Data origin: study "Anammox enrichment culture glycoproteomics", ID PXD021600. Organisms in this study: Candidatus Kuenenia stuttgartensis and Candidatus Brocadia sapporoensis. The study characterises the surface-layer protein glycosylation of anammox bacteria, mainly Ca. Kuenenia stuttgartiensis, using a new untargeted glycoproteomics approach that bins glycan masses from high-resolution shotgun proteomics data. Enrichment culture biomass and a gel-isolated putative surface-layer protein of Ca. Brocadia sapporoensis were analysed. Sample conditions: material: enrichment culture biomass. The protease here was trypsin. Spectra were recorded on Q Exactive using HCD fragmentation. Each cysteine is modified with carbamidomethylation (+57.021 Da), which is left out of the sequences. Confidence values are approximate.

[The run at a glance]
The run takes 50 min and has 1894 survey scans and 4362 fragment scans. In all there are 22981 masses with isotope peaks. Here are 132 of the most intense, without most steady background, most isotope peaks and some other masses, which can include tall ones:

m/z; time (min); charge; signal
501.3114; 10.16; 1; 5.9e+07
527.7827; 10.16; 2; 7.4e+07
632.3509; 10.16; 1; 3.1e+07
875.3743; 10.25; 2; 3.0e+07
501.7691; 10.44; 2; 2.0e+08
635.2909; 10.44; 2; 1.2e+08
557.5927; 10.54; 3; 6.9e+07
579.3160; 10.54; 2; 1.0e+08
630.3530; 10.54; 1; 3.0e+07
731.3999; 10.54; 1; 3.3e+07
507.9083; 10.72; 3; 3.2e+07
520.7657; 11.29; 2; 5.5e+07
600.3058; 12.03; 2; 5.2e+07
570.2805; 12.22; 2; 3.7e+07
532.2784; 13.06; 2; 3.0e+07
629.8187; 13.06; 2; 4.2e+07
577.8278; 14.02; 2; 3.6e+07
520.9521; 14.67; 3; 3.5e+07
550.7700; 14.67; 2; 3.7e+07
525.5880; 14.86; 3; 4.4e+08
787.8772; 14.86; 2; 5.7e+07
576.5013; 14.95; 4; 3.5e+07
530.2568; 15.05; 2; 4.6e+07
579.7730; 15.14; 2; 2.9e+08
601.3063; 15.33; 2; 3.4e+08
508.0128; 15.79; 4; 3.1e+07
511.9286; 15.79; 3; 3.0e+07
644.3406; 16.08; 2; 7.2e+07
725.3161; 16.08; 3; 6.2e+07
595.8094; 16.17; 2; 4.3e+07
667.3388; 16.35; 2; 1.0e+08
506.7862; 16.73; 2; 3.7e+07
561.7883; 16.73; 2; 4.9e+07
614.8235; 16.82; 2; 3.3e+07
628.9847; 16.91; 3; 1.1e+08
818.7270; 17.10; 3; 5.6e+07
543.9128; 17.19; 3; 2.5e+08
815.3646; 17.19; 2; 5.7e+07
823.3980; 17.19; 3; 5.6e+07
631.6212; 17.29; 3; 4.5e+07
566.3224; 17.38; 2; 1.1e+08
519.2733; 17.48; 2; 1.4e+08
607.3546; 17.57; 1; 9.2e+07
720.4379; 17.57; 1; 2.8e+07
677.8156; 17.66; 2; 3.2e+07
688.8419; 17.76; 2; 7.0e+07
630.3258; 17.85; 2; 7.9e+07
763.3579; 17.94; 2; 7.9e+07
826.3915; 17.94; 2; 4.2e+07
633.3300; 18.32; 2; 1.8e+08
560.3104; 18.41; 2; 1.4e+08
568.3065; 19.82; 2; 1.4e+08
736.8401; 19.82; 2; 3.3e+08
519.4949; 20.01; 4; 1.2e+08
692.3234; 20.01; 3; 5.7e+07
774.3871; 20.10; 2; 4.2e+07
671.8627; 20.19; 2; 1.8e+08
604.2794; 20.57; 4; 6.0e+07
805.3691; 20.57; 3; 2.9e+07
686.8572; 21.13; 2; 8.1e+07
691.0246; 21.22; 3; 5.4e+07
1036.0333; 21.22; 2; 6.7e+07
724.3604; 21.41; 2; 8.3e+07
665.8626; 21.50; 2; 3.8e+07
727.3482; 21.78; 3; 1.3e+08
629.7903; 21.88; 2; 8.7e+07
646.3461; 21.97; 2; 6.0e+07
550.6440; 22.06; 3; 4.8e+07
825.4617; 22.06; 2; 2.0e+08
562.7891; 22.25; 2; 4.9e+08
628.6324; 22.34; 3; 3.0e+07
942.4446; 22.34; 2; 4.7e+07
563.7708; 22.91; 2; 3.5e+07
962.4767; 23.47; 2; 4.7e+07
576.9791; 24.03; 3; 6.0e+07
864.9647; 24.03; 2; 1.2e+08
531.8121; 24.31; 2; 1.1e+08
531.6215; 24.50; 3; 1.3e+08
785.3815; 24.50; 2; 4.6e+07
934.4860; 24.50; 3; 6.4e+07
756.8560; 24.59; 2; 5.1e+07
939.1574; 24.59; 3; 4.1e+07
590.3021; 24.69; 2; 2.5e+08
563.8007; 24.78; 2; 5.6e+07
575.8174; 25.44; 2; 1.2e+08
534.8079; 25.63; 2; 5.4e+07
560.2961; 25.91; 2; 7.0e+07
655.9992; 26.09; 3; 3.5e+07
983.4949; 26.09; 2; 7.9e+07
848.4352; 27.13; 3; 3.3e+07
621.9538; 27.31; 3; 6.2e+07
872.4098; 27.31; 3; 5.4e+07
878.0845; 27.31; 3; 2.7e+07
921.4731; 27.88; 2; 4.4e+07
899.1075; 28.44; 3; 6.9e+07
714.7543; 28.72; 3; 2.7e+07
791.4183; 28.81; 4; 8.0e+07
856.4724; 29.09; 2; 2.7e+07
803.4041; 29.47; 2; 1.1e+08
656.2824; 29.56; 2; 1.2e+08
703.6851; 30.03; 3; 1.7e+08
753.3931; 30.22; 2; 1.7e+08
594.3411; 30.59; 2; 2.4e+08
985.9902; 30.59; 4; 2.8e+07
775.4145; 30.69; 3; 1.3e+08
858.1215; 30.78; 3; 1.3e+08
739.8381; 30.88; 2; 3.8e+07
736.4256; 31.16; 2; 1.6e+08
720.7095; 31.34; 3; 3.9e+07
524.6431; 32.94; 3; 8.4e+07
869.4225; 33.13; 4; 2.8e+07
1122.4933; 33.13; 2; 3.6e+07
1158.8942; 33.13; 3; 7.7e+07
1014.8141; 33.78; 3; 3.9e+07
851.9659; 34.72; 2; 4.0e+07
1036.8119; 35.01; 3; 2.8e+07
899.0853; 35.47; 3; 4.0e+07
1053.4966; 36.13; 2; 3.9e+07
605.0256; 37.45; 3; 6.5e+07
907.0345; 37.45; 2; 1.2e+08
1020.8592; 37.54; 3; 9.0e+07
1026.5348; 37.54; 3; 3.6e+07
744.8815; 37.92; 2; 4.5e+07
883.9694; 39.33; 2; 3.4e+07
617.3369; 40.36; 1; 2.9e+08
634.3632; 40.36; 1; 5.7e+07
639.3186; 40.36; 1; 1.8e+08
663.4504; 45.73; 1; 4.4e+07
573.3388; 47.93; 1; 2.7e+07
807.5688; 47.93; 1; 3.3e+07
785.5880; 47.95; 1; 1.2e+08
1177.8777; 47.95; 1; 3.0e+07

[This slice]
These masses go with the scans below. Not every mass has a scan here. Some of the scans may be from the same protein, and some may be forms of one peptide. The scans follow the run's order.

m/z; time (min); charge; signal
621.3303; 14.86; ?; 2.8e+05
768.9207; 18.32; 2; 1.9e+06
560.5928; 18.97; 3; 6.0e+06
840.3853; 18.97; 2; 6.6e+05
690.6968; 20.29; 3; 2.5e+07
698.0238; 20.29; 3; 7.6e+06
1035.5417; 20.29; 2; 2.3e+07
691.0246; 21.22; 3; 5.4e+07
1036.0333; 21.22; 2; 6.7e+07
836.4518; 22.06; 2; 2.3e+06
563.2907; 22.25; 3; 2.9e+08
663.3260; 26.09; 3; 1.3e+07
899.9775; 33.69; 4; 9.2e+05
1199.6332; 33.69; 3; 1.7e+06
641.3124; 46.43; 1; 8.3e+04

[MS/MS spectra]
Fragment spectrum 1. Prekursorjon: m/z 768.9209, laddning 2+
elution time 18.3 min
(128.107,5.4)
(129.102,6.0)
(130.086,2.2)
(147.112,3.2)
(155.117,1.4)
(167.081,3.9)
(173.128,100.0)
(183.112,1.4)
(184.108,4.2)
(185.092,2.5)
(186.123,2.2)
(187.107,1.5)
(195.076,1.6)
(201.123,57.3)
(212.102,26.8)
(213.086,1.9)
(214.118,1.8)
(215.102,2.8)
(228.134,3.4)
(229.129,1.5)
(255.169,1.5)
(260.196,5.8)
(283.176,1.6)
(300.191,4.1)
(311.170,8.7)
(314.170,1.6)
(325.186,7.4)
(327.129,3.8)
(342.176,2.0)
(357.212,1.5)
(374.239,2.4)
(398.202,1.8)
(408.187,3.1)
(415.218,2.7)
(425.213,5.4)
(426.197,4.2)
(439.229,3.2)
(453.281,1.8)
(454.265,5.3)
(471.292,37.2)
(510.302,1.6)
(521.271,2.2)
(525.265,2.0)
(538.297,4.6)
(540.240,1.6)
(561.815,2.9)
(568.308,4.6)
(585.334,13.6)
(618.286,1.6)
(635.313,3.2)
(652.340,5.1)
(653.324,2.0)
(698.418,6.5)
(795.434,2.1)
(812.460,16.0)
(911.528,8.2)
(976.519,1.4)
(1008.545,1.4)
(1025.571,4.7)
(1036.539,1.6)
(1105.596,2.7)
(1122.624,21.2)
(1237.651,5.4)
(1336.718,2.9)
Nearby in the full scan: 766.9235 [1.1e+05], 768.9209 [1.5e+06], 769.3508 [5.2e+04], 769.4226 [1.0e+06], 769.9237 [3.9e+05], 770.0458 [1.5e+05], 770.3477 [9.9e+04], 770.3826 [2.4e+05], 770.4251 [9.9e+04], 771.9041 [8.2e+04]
Candidate peptides:
  TVVDPNVNLNPNLK 99%
Protein: S-layer protein (KsCSTR_09970, A0A6G7GLF5, Kuenenia stuttgartiensis)
Assignments:
  173.128 a2
  201.123 b2
  471.292 y4
  212.102 int. PN
  1122.624 y10
  812.460 y7
  585.334 y5
  311.170 int. PNV
  911.528 y8
  325.186 int. LNP
  698.418 y6
  129.102 y1-H2O
  260.196 y2
  425.213 int. PNVN
  1237.651 y11
  454.265 y4-NH3
  652.340 int. PNVNLN
  1025.571 y9
  538.297 int. PNVNL
  568.308 y5-NH3
  184.108 int. PN-CO
  426.197 int. VDPN
  300.191 b3
  327.129 int. DPN
  228.134 int. NL
  439.229 int. NLNP
  147.112 y1
  561.815 y10++
  1336.718 y12
  215.102 int. VD
  1105.596 y10-NH3
  415.218 b4
  185.092 int. DP-CO
  374.239 y3
  130.086 y1-NH3
  186.123 int. NV-CO
  795.434 y7-NH3
  342.176 int. NLN
  213.086 int. DP
  214.118 int. NV
  453.281 y4-H2O
  314.170 int. VVD
  187.107 int. VD-CO
  357.212 y3-NH3
  183.112 b2-H2O
  1008.545 y9-NH3

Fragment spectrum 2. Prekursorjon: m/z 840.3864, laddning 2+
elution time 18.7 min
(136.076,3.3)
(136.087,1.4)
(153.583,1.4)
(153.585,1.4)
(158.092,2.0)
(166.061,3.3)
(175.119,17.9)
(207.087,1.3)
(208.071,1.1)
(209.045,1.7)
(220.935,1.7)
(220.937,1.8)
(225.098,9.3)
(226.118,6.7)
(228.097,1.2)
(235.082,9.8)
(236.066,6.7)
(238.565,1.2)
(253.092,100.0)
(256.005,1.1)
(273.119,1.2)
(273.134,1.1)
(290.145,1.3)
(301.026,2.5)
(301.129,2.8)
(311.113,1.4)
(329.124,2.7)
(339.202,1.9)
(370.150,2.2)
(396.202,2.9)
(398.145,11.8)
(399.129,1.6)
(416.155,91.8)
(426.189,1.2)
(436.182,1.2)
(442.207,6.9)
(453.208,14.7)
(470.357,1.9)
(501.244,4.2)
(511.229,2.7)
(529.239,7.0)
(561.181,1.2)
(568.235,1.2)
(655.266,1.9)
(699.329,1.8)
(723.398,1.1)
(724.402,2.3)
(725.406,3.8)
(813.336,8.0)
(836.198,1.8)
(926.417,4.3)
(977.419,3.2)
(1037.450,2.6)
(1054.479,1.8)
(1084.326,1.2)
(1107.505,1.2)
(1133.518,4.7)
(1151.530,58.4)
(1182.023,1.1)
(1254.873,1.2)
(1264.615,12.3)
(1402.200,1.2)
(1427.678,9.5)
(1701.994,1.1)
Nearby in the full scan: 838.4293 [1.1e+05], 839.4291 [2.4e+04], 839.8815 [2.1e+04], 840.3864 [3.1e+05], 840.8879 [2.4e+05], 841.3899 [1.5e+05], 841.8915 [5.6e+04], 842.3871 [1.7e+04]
Candidate peptides:
  DHYLPQLGTSDYDR 99%
Protein: S-layer protein (KsCSTR_09970, A0A6G7GLF5, Kuenenia stuttgartiensis)
Assignments:
  253.092 b2
  416.155 b3
  1151.530 y10
  175.119 y1
  453.208 y3
  1264.615 y11
  398.145 b3-H2O
  235.082 b2-H2O
  1427.678 y12
  225.098 a2
  813.336 y7
  529.239 b4
  226.118 int. PQ
  1133.518 y10-H2O
  926.417 y8
  501.244 a4
  136.076 imm Y
  301.129 int. HY
  511.229 b4-H2O
  1037.450 y9-NH3
  158.092 y1-NH3
  339.202 int. LPQ
  655.266 y5
  1054.479 y9
  290.145 y2
  273.119 y2-NH3
  436.182 y3-NH3
  568.235 y4
  273.134 int. HY-CO

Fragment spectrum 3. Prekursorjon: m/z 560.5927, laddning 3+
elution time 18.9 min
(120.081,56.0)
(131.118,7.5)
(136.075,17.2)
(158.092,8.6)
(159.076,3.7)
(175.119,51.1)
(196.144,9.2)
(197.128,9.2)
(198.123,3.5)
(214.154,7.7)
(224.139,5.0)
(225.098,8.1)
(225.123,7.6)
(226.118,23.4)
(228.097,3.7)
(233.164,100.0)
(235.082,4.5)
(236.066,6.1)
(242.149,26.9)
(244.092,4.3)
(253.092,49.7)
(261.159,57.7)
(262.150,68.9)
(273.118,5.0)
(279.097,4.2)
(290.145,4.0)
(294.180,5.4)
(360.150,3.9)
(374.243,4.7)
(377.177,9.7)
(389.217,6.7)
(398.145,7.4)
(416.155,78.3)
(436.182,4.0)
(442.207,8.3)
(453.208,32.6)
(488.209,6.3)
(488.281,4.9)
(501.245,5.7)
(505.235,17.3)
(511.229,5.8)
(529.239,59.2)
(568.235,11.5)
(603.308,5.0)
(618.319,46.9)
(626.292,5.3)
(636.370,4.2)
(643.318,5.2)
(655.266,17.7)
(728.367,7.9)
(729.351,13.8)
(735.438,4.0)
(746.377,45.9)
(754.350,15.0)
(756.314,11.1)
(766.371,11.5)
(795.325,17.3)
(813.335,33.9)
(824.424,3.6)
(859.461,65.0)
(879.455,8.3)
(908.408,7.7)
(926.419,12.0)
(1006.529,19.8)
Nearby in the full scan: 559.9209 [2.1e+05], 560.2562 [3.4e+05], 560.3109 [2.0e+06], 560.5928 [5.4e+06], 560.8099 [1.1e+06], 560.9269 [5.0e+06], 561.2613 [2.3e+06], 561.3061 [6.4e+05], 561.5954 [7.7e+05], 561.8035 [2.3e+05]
Same neutral mass as scan 2, at another charge and at about the same time. Recurring here: scan 2's b4, y1, y2, y3, y4, y5, y7 and y8.
Candidate peptides:
  DHYLPQLGTSDYDR 99%
Protein: S-layer protein (KsCSTR_09970, A0A6G7GLF5, Kuenenia stuttgartiensis)
Assignments:
  416.155 b3
  529.239 b4
  175.119 y1
  253.092 b2
  813.335 y7
  453.208 y3
  655.266 y5
  795.325 y7-H2O
  136.075 imm Y
  754.350 b6
  926.419 y8
  568.235 y4
  756.314 y6
  158.092 y1-NH3
  225.098 a2
  908.408 y8-H2O
  398.145 b3-H2O
  511.229 b4-H2O
  501.245 a4
  626.292 b5
  273.118 y2-NH3
  235.082 b2-H2O
  290.145 y2
  436.182 y3-NH3
Probably co-isolated: IFIQLQDSR, charge 2, m/z 560.31; its peaks: b2 261.159, y2 262.150, b3 374.243, y3 377.177, y4 505.235, y5 618.319, y6 746.377, y7 859.461, y8 1006.529

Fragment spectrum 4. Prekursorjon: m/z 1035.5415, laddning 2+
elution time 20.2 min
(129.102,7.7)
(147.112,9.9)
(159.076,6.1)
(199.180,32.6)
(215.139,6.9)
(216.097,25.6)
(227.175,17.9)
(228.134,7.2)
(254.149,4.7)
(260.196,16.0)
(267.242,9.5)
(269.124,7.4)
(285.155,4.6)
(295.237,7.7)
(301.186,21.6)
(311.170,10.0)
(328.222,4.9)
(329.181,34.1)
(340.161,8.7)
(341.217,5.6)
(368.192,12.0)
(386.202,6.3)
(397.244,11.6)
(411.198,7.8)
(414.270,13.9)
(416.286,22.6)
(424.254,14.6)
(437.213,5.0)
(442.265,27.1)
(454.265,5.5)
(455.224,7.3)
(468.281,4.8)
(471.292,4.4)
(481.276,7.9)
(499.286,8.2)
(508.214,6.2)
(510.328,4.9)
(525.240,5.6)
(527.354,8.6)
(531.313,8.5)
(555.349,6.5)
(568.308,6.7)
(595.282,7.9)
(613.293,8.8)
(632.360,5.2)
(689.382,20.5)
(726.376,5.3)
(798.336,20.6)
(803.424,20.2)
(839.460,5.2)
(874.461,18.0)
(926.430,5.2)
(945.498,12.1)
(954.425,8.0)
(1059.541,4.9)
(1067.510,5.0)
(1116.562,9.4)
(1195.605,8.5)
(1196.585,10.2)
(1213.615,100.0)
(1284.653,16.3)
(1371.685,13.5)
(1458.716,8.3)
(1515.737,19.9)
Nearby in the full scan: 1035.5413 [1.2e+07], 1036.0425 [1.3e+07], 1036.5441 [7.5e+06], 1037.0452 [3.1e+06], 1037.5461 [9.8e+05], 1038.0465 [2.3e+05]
Candidate peptides:
  LITGGLGSSAPGNAANGTDGVLK 99%
Protein: S-layer protein (KsCSTR_09970, A0A6G7GLF5, Kuenenia stuttgartiensis)
Assignments:
  1213.615 y13
  329.181 int. ITGG
  199.180 a2
  442.265 b5
  216.097 int. TGG
  416.286 y4
  689.382 y7
  803.424 y8
  1515.737 y17
  874.461 y9
  227.175 b2
  1284.653 y14
  260.196 y2
  424.254 b5-H2O
  414.270 a5
  1371.685 y15
  945.498 y10
  1196.585 y13-NH3
  147.112 y1
  1116.562 y12
  340.161 int. APGN
  527.354 a6
  1195.605 y13-H2O
  531.313 y5
  1458.716 y16
  411.198 int. PGNAA
  129.102 y1-H2O
  269.124 int. PGN
  228.134 int. GGL
  215.139 int. IT
  555.349 b6
  159.076 int. TG
  525.240 int. PGNAAN
  839.460 b10-H2O
  632.360 y6
  1059.541 y11
  328.222 b3
  285.155 int. GGLG

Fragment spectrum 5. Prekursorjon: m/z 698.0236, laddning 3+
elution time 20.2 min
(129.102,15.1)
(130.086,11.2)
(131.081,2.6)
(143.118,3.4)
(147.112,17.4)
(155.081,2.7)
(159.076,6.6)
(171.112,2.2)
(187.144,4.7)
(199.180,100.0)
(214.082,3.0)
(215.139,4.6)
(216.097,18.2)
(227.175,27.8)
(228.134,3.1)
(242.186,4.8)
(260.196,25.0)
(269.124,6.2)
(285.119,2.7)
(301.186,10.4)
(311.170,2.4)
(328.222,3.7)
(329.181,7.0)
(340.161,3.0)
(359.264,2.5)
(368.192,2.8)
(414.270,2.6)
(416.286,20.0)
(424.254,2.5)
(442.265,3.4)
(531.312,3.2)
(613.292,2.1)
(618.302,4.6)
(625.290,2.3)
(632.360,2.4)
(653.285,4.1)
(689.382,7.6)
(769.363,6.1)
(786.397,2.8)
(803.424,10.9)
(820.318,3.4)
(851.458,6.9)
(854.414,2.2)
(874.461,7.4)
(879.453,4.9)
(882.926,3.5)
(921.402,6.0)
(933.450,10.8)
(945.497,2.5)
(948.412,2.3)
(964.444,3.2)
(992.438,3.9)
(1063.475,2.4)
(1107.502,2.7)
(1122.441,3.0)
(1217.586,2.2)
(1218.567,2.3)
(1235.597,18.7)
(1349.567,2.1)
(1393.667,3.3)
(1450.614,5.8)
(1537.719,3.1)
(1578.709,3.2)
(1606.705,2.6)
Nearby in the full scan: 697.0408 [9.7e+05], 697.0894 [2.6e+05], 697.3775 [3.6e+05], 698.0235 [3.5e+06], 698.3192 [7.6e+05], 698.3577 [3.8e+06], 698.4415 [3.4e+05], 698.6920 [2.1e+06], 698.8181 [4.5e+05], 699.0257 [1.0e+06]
Candidate peptides: no peptide assigned

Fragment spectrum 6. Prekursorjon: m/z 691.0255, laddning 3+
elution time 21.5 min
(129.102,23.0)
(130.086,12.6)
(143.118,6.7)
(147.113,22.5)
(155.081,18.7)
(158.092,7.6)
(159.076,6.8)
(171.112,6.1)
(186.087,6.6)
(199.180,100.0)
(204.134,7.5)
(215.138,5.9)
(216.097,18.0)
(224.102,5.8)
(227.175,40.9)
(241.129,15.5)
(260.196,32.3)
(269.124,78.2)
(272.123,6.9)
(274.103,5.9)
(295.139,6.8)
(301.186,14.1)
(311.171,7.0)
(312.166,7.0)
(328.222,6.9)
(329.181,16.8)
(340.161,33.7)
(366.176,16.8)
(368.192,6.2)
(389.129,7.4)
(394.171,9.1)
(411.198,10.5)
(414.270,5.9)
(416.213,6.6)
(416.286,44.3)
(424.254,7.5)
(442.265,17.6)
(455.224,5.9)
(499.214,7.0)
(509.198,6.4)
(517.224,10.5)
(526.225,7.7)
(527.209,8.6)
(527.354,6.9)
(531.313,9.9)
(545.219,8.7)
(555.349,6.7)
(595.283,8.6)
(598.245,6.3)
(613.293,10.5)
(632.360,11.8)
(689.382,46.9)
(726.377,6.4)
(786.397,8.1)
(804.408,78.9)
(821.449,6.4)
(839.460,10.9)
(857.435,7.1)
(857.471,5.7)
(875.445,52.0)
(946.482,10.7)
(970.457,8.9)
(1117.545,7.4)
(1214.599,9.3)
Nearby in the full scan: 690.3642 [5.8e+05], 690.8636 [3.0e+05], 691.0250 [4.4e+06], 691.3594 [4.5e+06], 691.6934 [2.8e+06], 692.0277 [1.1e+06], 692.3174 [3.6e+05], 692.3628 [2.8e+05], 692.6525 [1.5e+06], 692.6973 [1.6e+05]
Compared with scan 4, the neutral mass is about 0.99 Da heavier. Recurring here: that scan's b5, b6, y1, y2, y4, y5, y6 and y7. Moved by the same mass: that scan's y8 to 804.408, y9 to 875.445, y10 to 946.482, y12 to 1117.545, y13 to 1214.599.
Candidate peptides:
  LITGGLGSSAPGNAAN[+0.9840]GTDGVLK 99%
Protein: S-layer protein (KsCSTR_09970, A0A6G7GLF5, Kuenenia stuttgartiensis)
Assignments:
  199.180 a2
  804.408 y8
  269.124 int. PGN
  875.445 y9
  689.382 y7
  416.286 y4
  227.175 b2
  340.161 int. APGN
  260.196 y2
  129.102 y1-H2O
  147.113 y1
  155.081 int. PG
  216.097 int. TGG
  442.265 b5
  329.181 int. ITGG
  130.086 y1-NH3
  632.360 y6
  839.460 b10-H2O
  946.482 y10
  411.198 int. PGNAA
  531.313 y5
  1214.599 y13
  786.397 y8-H2O
  526.225 int. PGNAAN[+0.9840]
  158.092 int. NA-CO
  424.254 b5-H2O
  1117.545 y12
  389.129 int. N[+0.9840]GTD
  857.435 y9-H2O
  272.123 int. DGV
  527.354 a6
  328.222 b3
  159.076 int. TG
  143.118 int. GL-CO
  555.349 b6
  186.087 int. NA
  171.112 int. GL
  274.103 int. N[+0.9840]GT
  215.138 int. IT
  414.270 a5
  857.471 b10

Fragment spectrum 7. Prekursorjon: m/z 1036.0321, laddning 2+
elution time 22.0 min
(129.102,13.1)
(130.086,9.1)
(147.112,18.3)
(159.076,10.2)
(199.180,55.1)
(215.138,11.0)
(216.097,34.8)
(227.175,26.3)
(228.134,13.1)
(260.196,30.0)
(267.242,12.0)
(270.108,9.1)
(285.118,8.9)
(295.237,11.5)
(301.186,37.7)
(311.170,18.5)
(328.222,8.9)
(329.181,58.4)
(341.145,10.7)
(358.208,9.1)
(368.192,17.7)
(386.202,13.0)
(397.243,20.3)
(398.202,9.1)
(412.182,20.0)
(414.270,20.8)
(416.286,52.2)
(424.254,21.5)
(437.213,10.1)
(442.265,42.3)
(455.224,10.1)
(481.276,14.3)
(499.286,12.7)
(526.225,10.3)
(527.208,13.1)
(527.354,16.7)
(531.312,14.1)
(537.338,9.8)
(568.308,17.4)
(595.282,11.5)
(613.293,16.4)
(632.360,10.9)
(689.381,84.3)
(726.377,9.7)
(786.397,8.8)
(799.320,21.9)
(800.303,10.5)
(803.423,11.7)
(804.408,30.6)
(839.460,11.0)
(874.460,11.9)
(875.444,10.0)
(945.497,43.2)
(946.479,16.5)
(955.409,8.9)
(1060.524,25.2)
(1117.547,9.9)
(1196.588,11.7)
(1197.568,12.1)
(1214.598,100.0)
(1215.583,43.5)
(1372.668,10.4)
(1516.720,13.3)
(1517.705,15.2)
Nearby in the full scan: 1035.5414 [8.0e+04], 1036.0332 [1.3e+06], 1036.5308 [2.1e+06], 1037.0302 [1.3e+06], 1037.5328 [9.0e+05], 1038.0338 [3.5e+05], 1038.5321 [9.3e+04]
Same neutral mass as scan 6, at another charge and at about the same time. Shared peaks include that scan's y5, y6, y7, y8, y9, y10, y12 and y13.
Candidate peptides:
  LITGGLGSSAPGNAAN[+0.9840]GTDGVLK 80%
  LITGGLGSSAPGN[+0.9840]AANGTDGVLK 15%
The site of the modification is ambiguous.
Protein: S-layer protein (KsCSTR_09970, A0A6G7GLF5, Kuenenia stuttgartiensis)
Assignments (top candidate):
  1214.598 y13
  689.381 y7
  329.181 int. ITGG
  199.180 a2
  416.286 y4
  442.265 b5
  216.097 int. TGG
  804.408 y8
  260.196 y2
  227.175 b2
  1060.524 y11
  424.254 b5-H2O
  414.270 a5
  147.112 y1
  946.479 y10
  531.312 y5
  1516.720 y17
  129.102 y1-H2O
  228.134 int. GGL
  1197.568 y13-NH3
  1196.588 y13-H2O
  839.460 b10-H2O
  215.138 int. IT
  632.360 y6
  1372.668 y15
  526.225 int. PGNAAN[+0.9840]
  159.076 int. TG
  875.444 y9
  1117.547 y12
  537.338 b6-H2O
  130.086 y1-NH3
  328.222 b3
  786.397 y8-H2O

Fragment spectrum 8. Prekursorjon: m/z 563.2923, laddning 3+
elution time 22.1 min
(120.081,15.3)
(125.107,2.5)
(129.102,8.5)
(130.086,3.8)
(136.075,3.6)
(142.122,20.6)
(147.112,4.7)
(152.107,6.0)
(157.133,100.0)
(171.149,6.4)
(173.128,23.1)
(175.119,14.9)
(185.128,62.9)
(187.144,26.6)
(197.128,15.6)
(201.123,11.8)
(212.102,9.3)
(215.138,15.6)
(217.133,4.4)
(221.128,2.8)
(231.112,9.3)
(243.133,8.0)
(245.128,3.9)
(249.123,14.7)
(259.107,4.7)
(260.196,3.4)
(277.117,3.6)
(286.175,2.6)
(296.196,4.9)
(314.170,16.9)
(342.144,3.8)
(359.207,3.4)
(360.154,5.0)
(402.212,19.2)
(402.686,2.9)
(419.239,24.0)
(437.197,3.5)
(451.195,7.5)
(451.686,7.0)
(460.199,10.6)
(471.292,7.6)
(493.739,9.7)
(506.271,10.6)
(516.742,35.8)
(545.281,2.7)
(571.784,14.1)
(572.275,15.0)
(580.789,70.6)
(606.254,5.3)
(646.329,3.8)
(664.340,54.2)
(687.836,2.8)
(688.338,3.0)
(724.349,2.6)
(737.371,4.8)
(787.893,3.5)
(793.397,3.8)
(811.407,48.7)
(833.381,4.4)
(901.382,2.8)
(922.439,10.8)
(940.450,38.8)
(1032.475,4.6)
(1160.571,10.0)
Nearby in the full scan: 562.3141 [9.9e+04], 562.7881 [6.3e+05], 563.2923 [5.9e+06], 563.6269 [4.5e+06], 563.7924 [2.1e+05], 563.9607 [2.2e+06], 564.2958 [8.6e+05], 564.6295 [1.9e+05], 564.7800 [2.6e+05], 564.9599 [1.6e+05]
Candidate peptides: not identified

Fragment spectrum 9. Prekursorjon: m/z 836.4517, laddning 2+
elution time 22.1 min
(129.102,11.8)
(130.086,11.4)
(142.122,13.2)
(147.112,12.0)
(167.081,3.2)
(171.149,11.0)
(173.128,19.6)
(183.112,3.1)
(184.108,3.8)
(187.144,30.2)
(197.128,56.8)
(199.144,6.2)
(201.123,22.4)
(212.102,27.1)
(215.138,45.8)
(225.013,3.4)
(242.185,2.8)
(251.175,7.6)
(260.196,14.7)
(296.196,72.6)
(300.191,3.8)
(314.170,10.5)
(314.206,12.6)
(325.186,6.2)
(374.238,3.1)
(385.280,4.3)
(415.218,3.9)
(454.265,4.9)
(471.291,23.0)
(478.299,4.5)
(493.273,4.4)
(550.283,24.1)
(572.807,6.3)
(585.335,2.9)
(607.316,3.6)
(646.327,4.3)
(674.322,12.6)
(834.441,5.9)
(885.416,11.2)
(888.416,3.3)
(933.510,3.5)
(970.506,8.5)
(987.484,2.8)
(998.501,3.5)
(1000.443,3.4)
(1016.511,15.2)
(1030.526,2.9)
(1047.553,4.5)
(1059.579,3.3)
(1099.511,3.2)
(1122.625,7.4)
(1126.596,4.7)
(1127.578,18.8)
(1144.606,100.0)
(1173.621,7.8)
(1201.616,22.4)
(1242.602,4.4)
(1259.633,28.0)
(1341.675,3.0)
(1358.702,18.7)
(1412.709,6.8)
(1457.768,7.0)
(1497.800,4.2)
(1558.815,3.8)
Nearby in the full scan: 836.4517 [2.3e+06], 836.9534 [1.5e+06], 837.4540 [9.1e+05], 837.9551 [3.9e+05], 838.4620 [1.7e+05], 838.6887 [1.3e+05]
Candidate peptides: unassigned

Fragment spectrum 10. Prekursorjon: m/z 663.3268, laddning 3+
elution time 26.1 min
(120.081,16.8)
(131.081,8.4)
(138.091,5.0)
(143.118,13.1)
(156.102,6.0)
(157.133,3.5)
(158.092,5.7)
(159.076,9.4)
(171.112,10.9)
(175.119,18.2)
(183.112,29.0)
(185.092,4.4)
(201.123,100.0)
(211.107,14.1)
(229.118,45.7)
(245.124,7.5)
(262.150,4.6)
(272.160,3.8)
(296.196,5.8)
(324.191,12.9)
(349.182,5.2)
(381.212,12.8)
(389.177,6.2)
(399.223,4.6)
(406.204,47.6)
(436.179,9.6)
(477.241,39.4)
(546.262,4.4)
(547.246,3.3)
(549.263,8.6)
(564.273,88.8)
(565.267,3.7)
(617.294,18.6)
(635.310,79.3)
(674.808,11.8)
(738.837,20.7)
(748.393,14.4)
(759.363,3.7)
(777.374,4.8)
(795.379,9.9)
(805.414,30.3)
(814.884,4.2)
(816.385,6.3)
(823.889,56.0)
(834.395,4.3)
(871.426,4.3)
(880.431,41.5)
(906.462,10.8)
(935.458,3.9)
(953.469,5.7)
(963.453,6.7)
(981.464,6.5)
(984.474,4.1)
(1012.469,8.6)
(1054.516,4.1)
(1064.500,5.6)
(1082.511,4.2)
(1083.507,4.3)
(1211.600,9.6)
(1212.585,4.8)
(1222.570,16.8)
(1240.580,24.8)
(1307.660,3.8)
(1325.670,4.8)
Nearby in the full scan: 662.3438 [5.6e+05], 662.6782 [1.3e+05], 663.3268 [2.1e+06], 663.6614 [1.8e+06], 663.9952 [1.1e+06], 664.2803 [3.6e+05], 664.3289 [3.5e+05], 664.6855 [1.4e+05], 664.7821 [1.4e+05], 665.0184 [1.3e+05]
Candidate peptides:
  EVIGLQDGFTTGLASAGSSR, carrying a sodium ion in place of a proton (+21.982 Da) at an undetermined site 90%
Protein: S-layer protein (KsCSTR_09970, A0A6G7GLF5, Kuenenia stuttgartiensis)
Assignments:
  201.123 a2
  564.273 y6
  635.310 y7
  823.889 y17++
  406.204 y4
  229.118 b2
  880.431 y18++
  477.241 y5
  805.414 y9
  1240.580 b12
  738.837 y15++
  617.294 y7-H2O
  175.119 y1
  1222.570 b12-H2O
  120.081 imm F
  748.393 y8
  211.107 b2-H2O
  143.118 int. IG-CO
  324.191 b3-H2O
  381.212 b4-H2O
  674.808 y14++
  171.112 int. IG
  906.462 y10
  795.379 y16++
  1211.600 y13
  436.179 int. GLQD[+21.9819]
  159.076 int. TG
  131.081 int. TG-CO
  245.124 y2-NH3
  963.453 b9-H2O
  981.464 b9
  816.385 b8-H2O
  389.177 y4-NH3
  158.092 y1-NH3
  953.469 a9
  1064.500 b10-H2O
  349.182 y3
  1212.585 a12
  777.374 b7
  262.150 y2
  399.223 b4
  546.262 y6-H2O
  834.395 b8
  1083.507 b10 isotope
  871.426 y18-H2O++
  814.884 y17-H2O++
  1082.511 b10
  1054.516 a10
  272.160 int. TGL
  759.363 b7-H2O
  547.246 y6-NH3

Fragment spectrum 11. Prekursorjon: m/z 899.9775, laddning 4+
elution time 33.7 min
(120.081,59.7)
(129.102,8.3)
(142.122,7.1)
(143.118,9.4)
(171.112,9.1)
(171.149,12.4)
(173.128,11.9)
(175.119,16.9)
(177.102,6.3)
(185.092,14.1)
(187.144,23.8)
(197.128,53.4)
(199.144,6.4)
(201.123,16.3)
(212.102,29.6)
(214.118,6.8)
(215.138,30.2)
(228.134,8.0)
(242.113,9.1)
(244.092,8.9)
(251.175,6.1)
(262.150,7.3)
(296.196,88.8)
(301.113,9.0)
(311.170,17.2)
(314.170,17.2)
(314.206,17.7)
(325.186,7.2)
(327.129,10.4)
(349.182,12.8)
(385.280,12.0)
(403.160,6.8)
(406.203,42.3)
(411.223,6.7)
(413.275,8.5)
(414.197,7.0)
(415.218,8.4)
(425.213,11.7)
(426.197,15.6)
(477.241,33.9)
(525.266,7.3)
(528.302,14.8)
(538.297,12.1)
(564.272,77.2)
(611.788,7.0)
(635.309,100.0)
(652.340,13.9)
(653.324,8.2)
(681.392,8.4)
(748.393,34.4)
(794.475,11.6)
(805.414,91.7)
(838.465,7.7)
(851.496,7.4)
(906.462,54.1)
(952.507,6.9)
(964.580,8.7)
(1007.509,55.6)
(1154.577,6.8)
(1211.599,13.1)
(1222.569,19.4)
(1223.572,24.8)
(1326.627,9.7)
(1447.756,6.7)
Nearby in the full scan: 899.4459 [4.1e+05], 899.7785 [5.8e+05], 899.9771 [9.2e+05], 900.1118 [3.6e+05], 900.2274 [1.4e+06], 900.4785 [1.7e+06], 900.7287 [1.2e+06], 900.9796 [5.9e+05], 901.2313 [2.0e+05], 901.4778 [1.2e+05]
Compared with scan 10, the neutral mass is about 1608.92 Da heavier. The peaks in common include scan 10's y4, y5, y6, y7, y8, y9, y10 and y13.
Candidate peptides:
  ITVVDPNVNLNPNLKEVIGLQDGFTTGLASAGSSR 99%
Protein: S-layer protein (KsCSTR_09970, A0A6G7GLF5, Kuenenia stuttgartiensis)
Assignments:
  635.309 y7
  805.414 y9
  296.196 b3-H2O
  564.272 y6
  120.081 imm F
  1007.509 y11
  906.462 y10
  197.128 b2-H2O
  406.203 y4
  748.393 y8
  477.241 y5
  215.138 b2
  212.102 int. PN
  187.144 a2
  314.206 b3
  311.170 int. PNV
  314.170 int. VVD
  175.119 y1
  201.123 int. TV
  426.197 int. VDPN
  528.302 b5
  652.340 int. PNVNLN
  1211.599 y13
  349.182 y3
  171.149 int. VV-CO
  538.297 int. PNVNL
  385.280 a4
  173.128 int. TV-CO
  425.213 int. PNVN
  327.129 int. DPN
  1326.627 y14
  143.118 int. IG-CO
  171.112 int. IG
  301.113 int. QDG
  244.092 int. QD
  413.275 b4
  415.218 int. TVVD
  681.392 int. PNLKEV
  228.134 int. NL
  838.465 b8
  262.150 y2
  325.186 int. LNP
  414.197 int. GLQD
  952.507 b9
  214.118 int. NV
  1154.577 y12
  411.223 int. VVDP
  199.144 int. VV

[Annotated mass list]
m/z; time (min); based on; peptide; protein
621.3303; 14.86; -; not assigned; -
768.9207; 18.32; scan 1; TVVDPNVNLNPNLK; S-layer protein (A0A6G7GLF5)
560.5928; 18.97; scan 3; DHYLPQLGTSDYDR; S-layer protein (A0A6G7GLF5)
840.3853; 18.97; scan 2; DHYLPQLGTSDYDR; S-layer protein (A0A6G7GLF5)
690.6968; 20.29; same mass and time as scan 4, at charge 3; LITGGLGSSAPGNAANGTDGVLK; S-layer protein (A0A6G7GLF5)
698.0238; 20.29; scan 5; not assigned; -
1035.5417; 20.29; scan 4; LITGGLGSSAPGNAANGTDGVLK; S-layer protein (A0A6G7GLF5)
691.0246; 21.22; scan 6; LITGGLGSSAPGNAAN[+0.9840]GTDGVLK; S-layer protein (A0A6G7GLF5)
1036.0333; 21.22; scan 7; LITGGLGSSAPGNAAN[+0.9840]GTDGVLK (site uncertain); S-layer protein (A0A6G7GLF5)
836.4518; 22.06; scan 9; not assigned; -
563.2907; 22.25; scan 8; not assigned; -
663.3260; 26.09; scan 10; EVIGLQDGFTTGLASAGSSR + a sodium ion in place of a proton (+21.982 Da) (site open); S-layer protein (A0A6G7GLF5)
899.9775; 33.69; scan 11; ITVVDPNVNLNPNLKEVIGLQDGFTTGLASAGSSR; S-layer protein (A0A6G7GLF5)
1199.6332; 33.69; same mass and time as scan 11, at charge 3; ITVVDPNVNLNPNLKEVIGLQDGFTTGLASAGSSR; S-layer protein (A0A6G7GLF5)
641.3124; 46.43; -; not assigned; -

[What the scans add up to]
- Scans 1, 2, 3, 4, 6, 7, 10 and 11: 5 peptides of S-layer protein (KsCSTR_09970, A0A6G7GLF5, Kuenenia stuttgartiensis). These scans cover residues 43-56, 139-161 and 219-253 of its 1563 residues.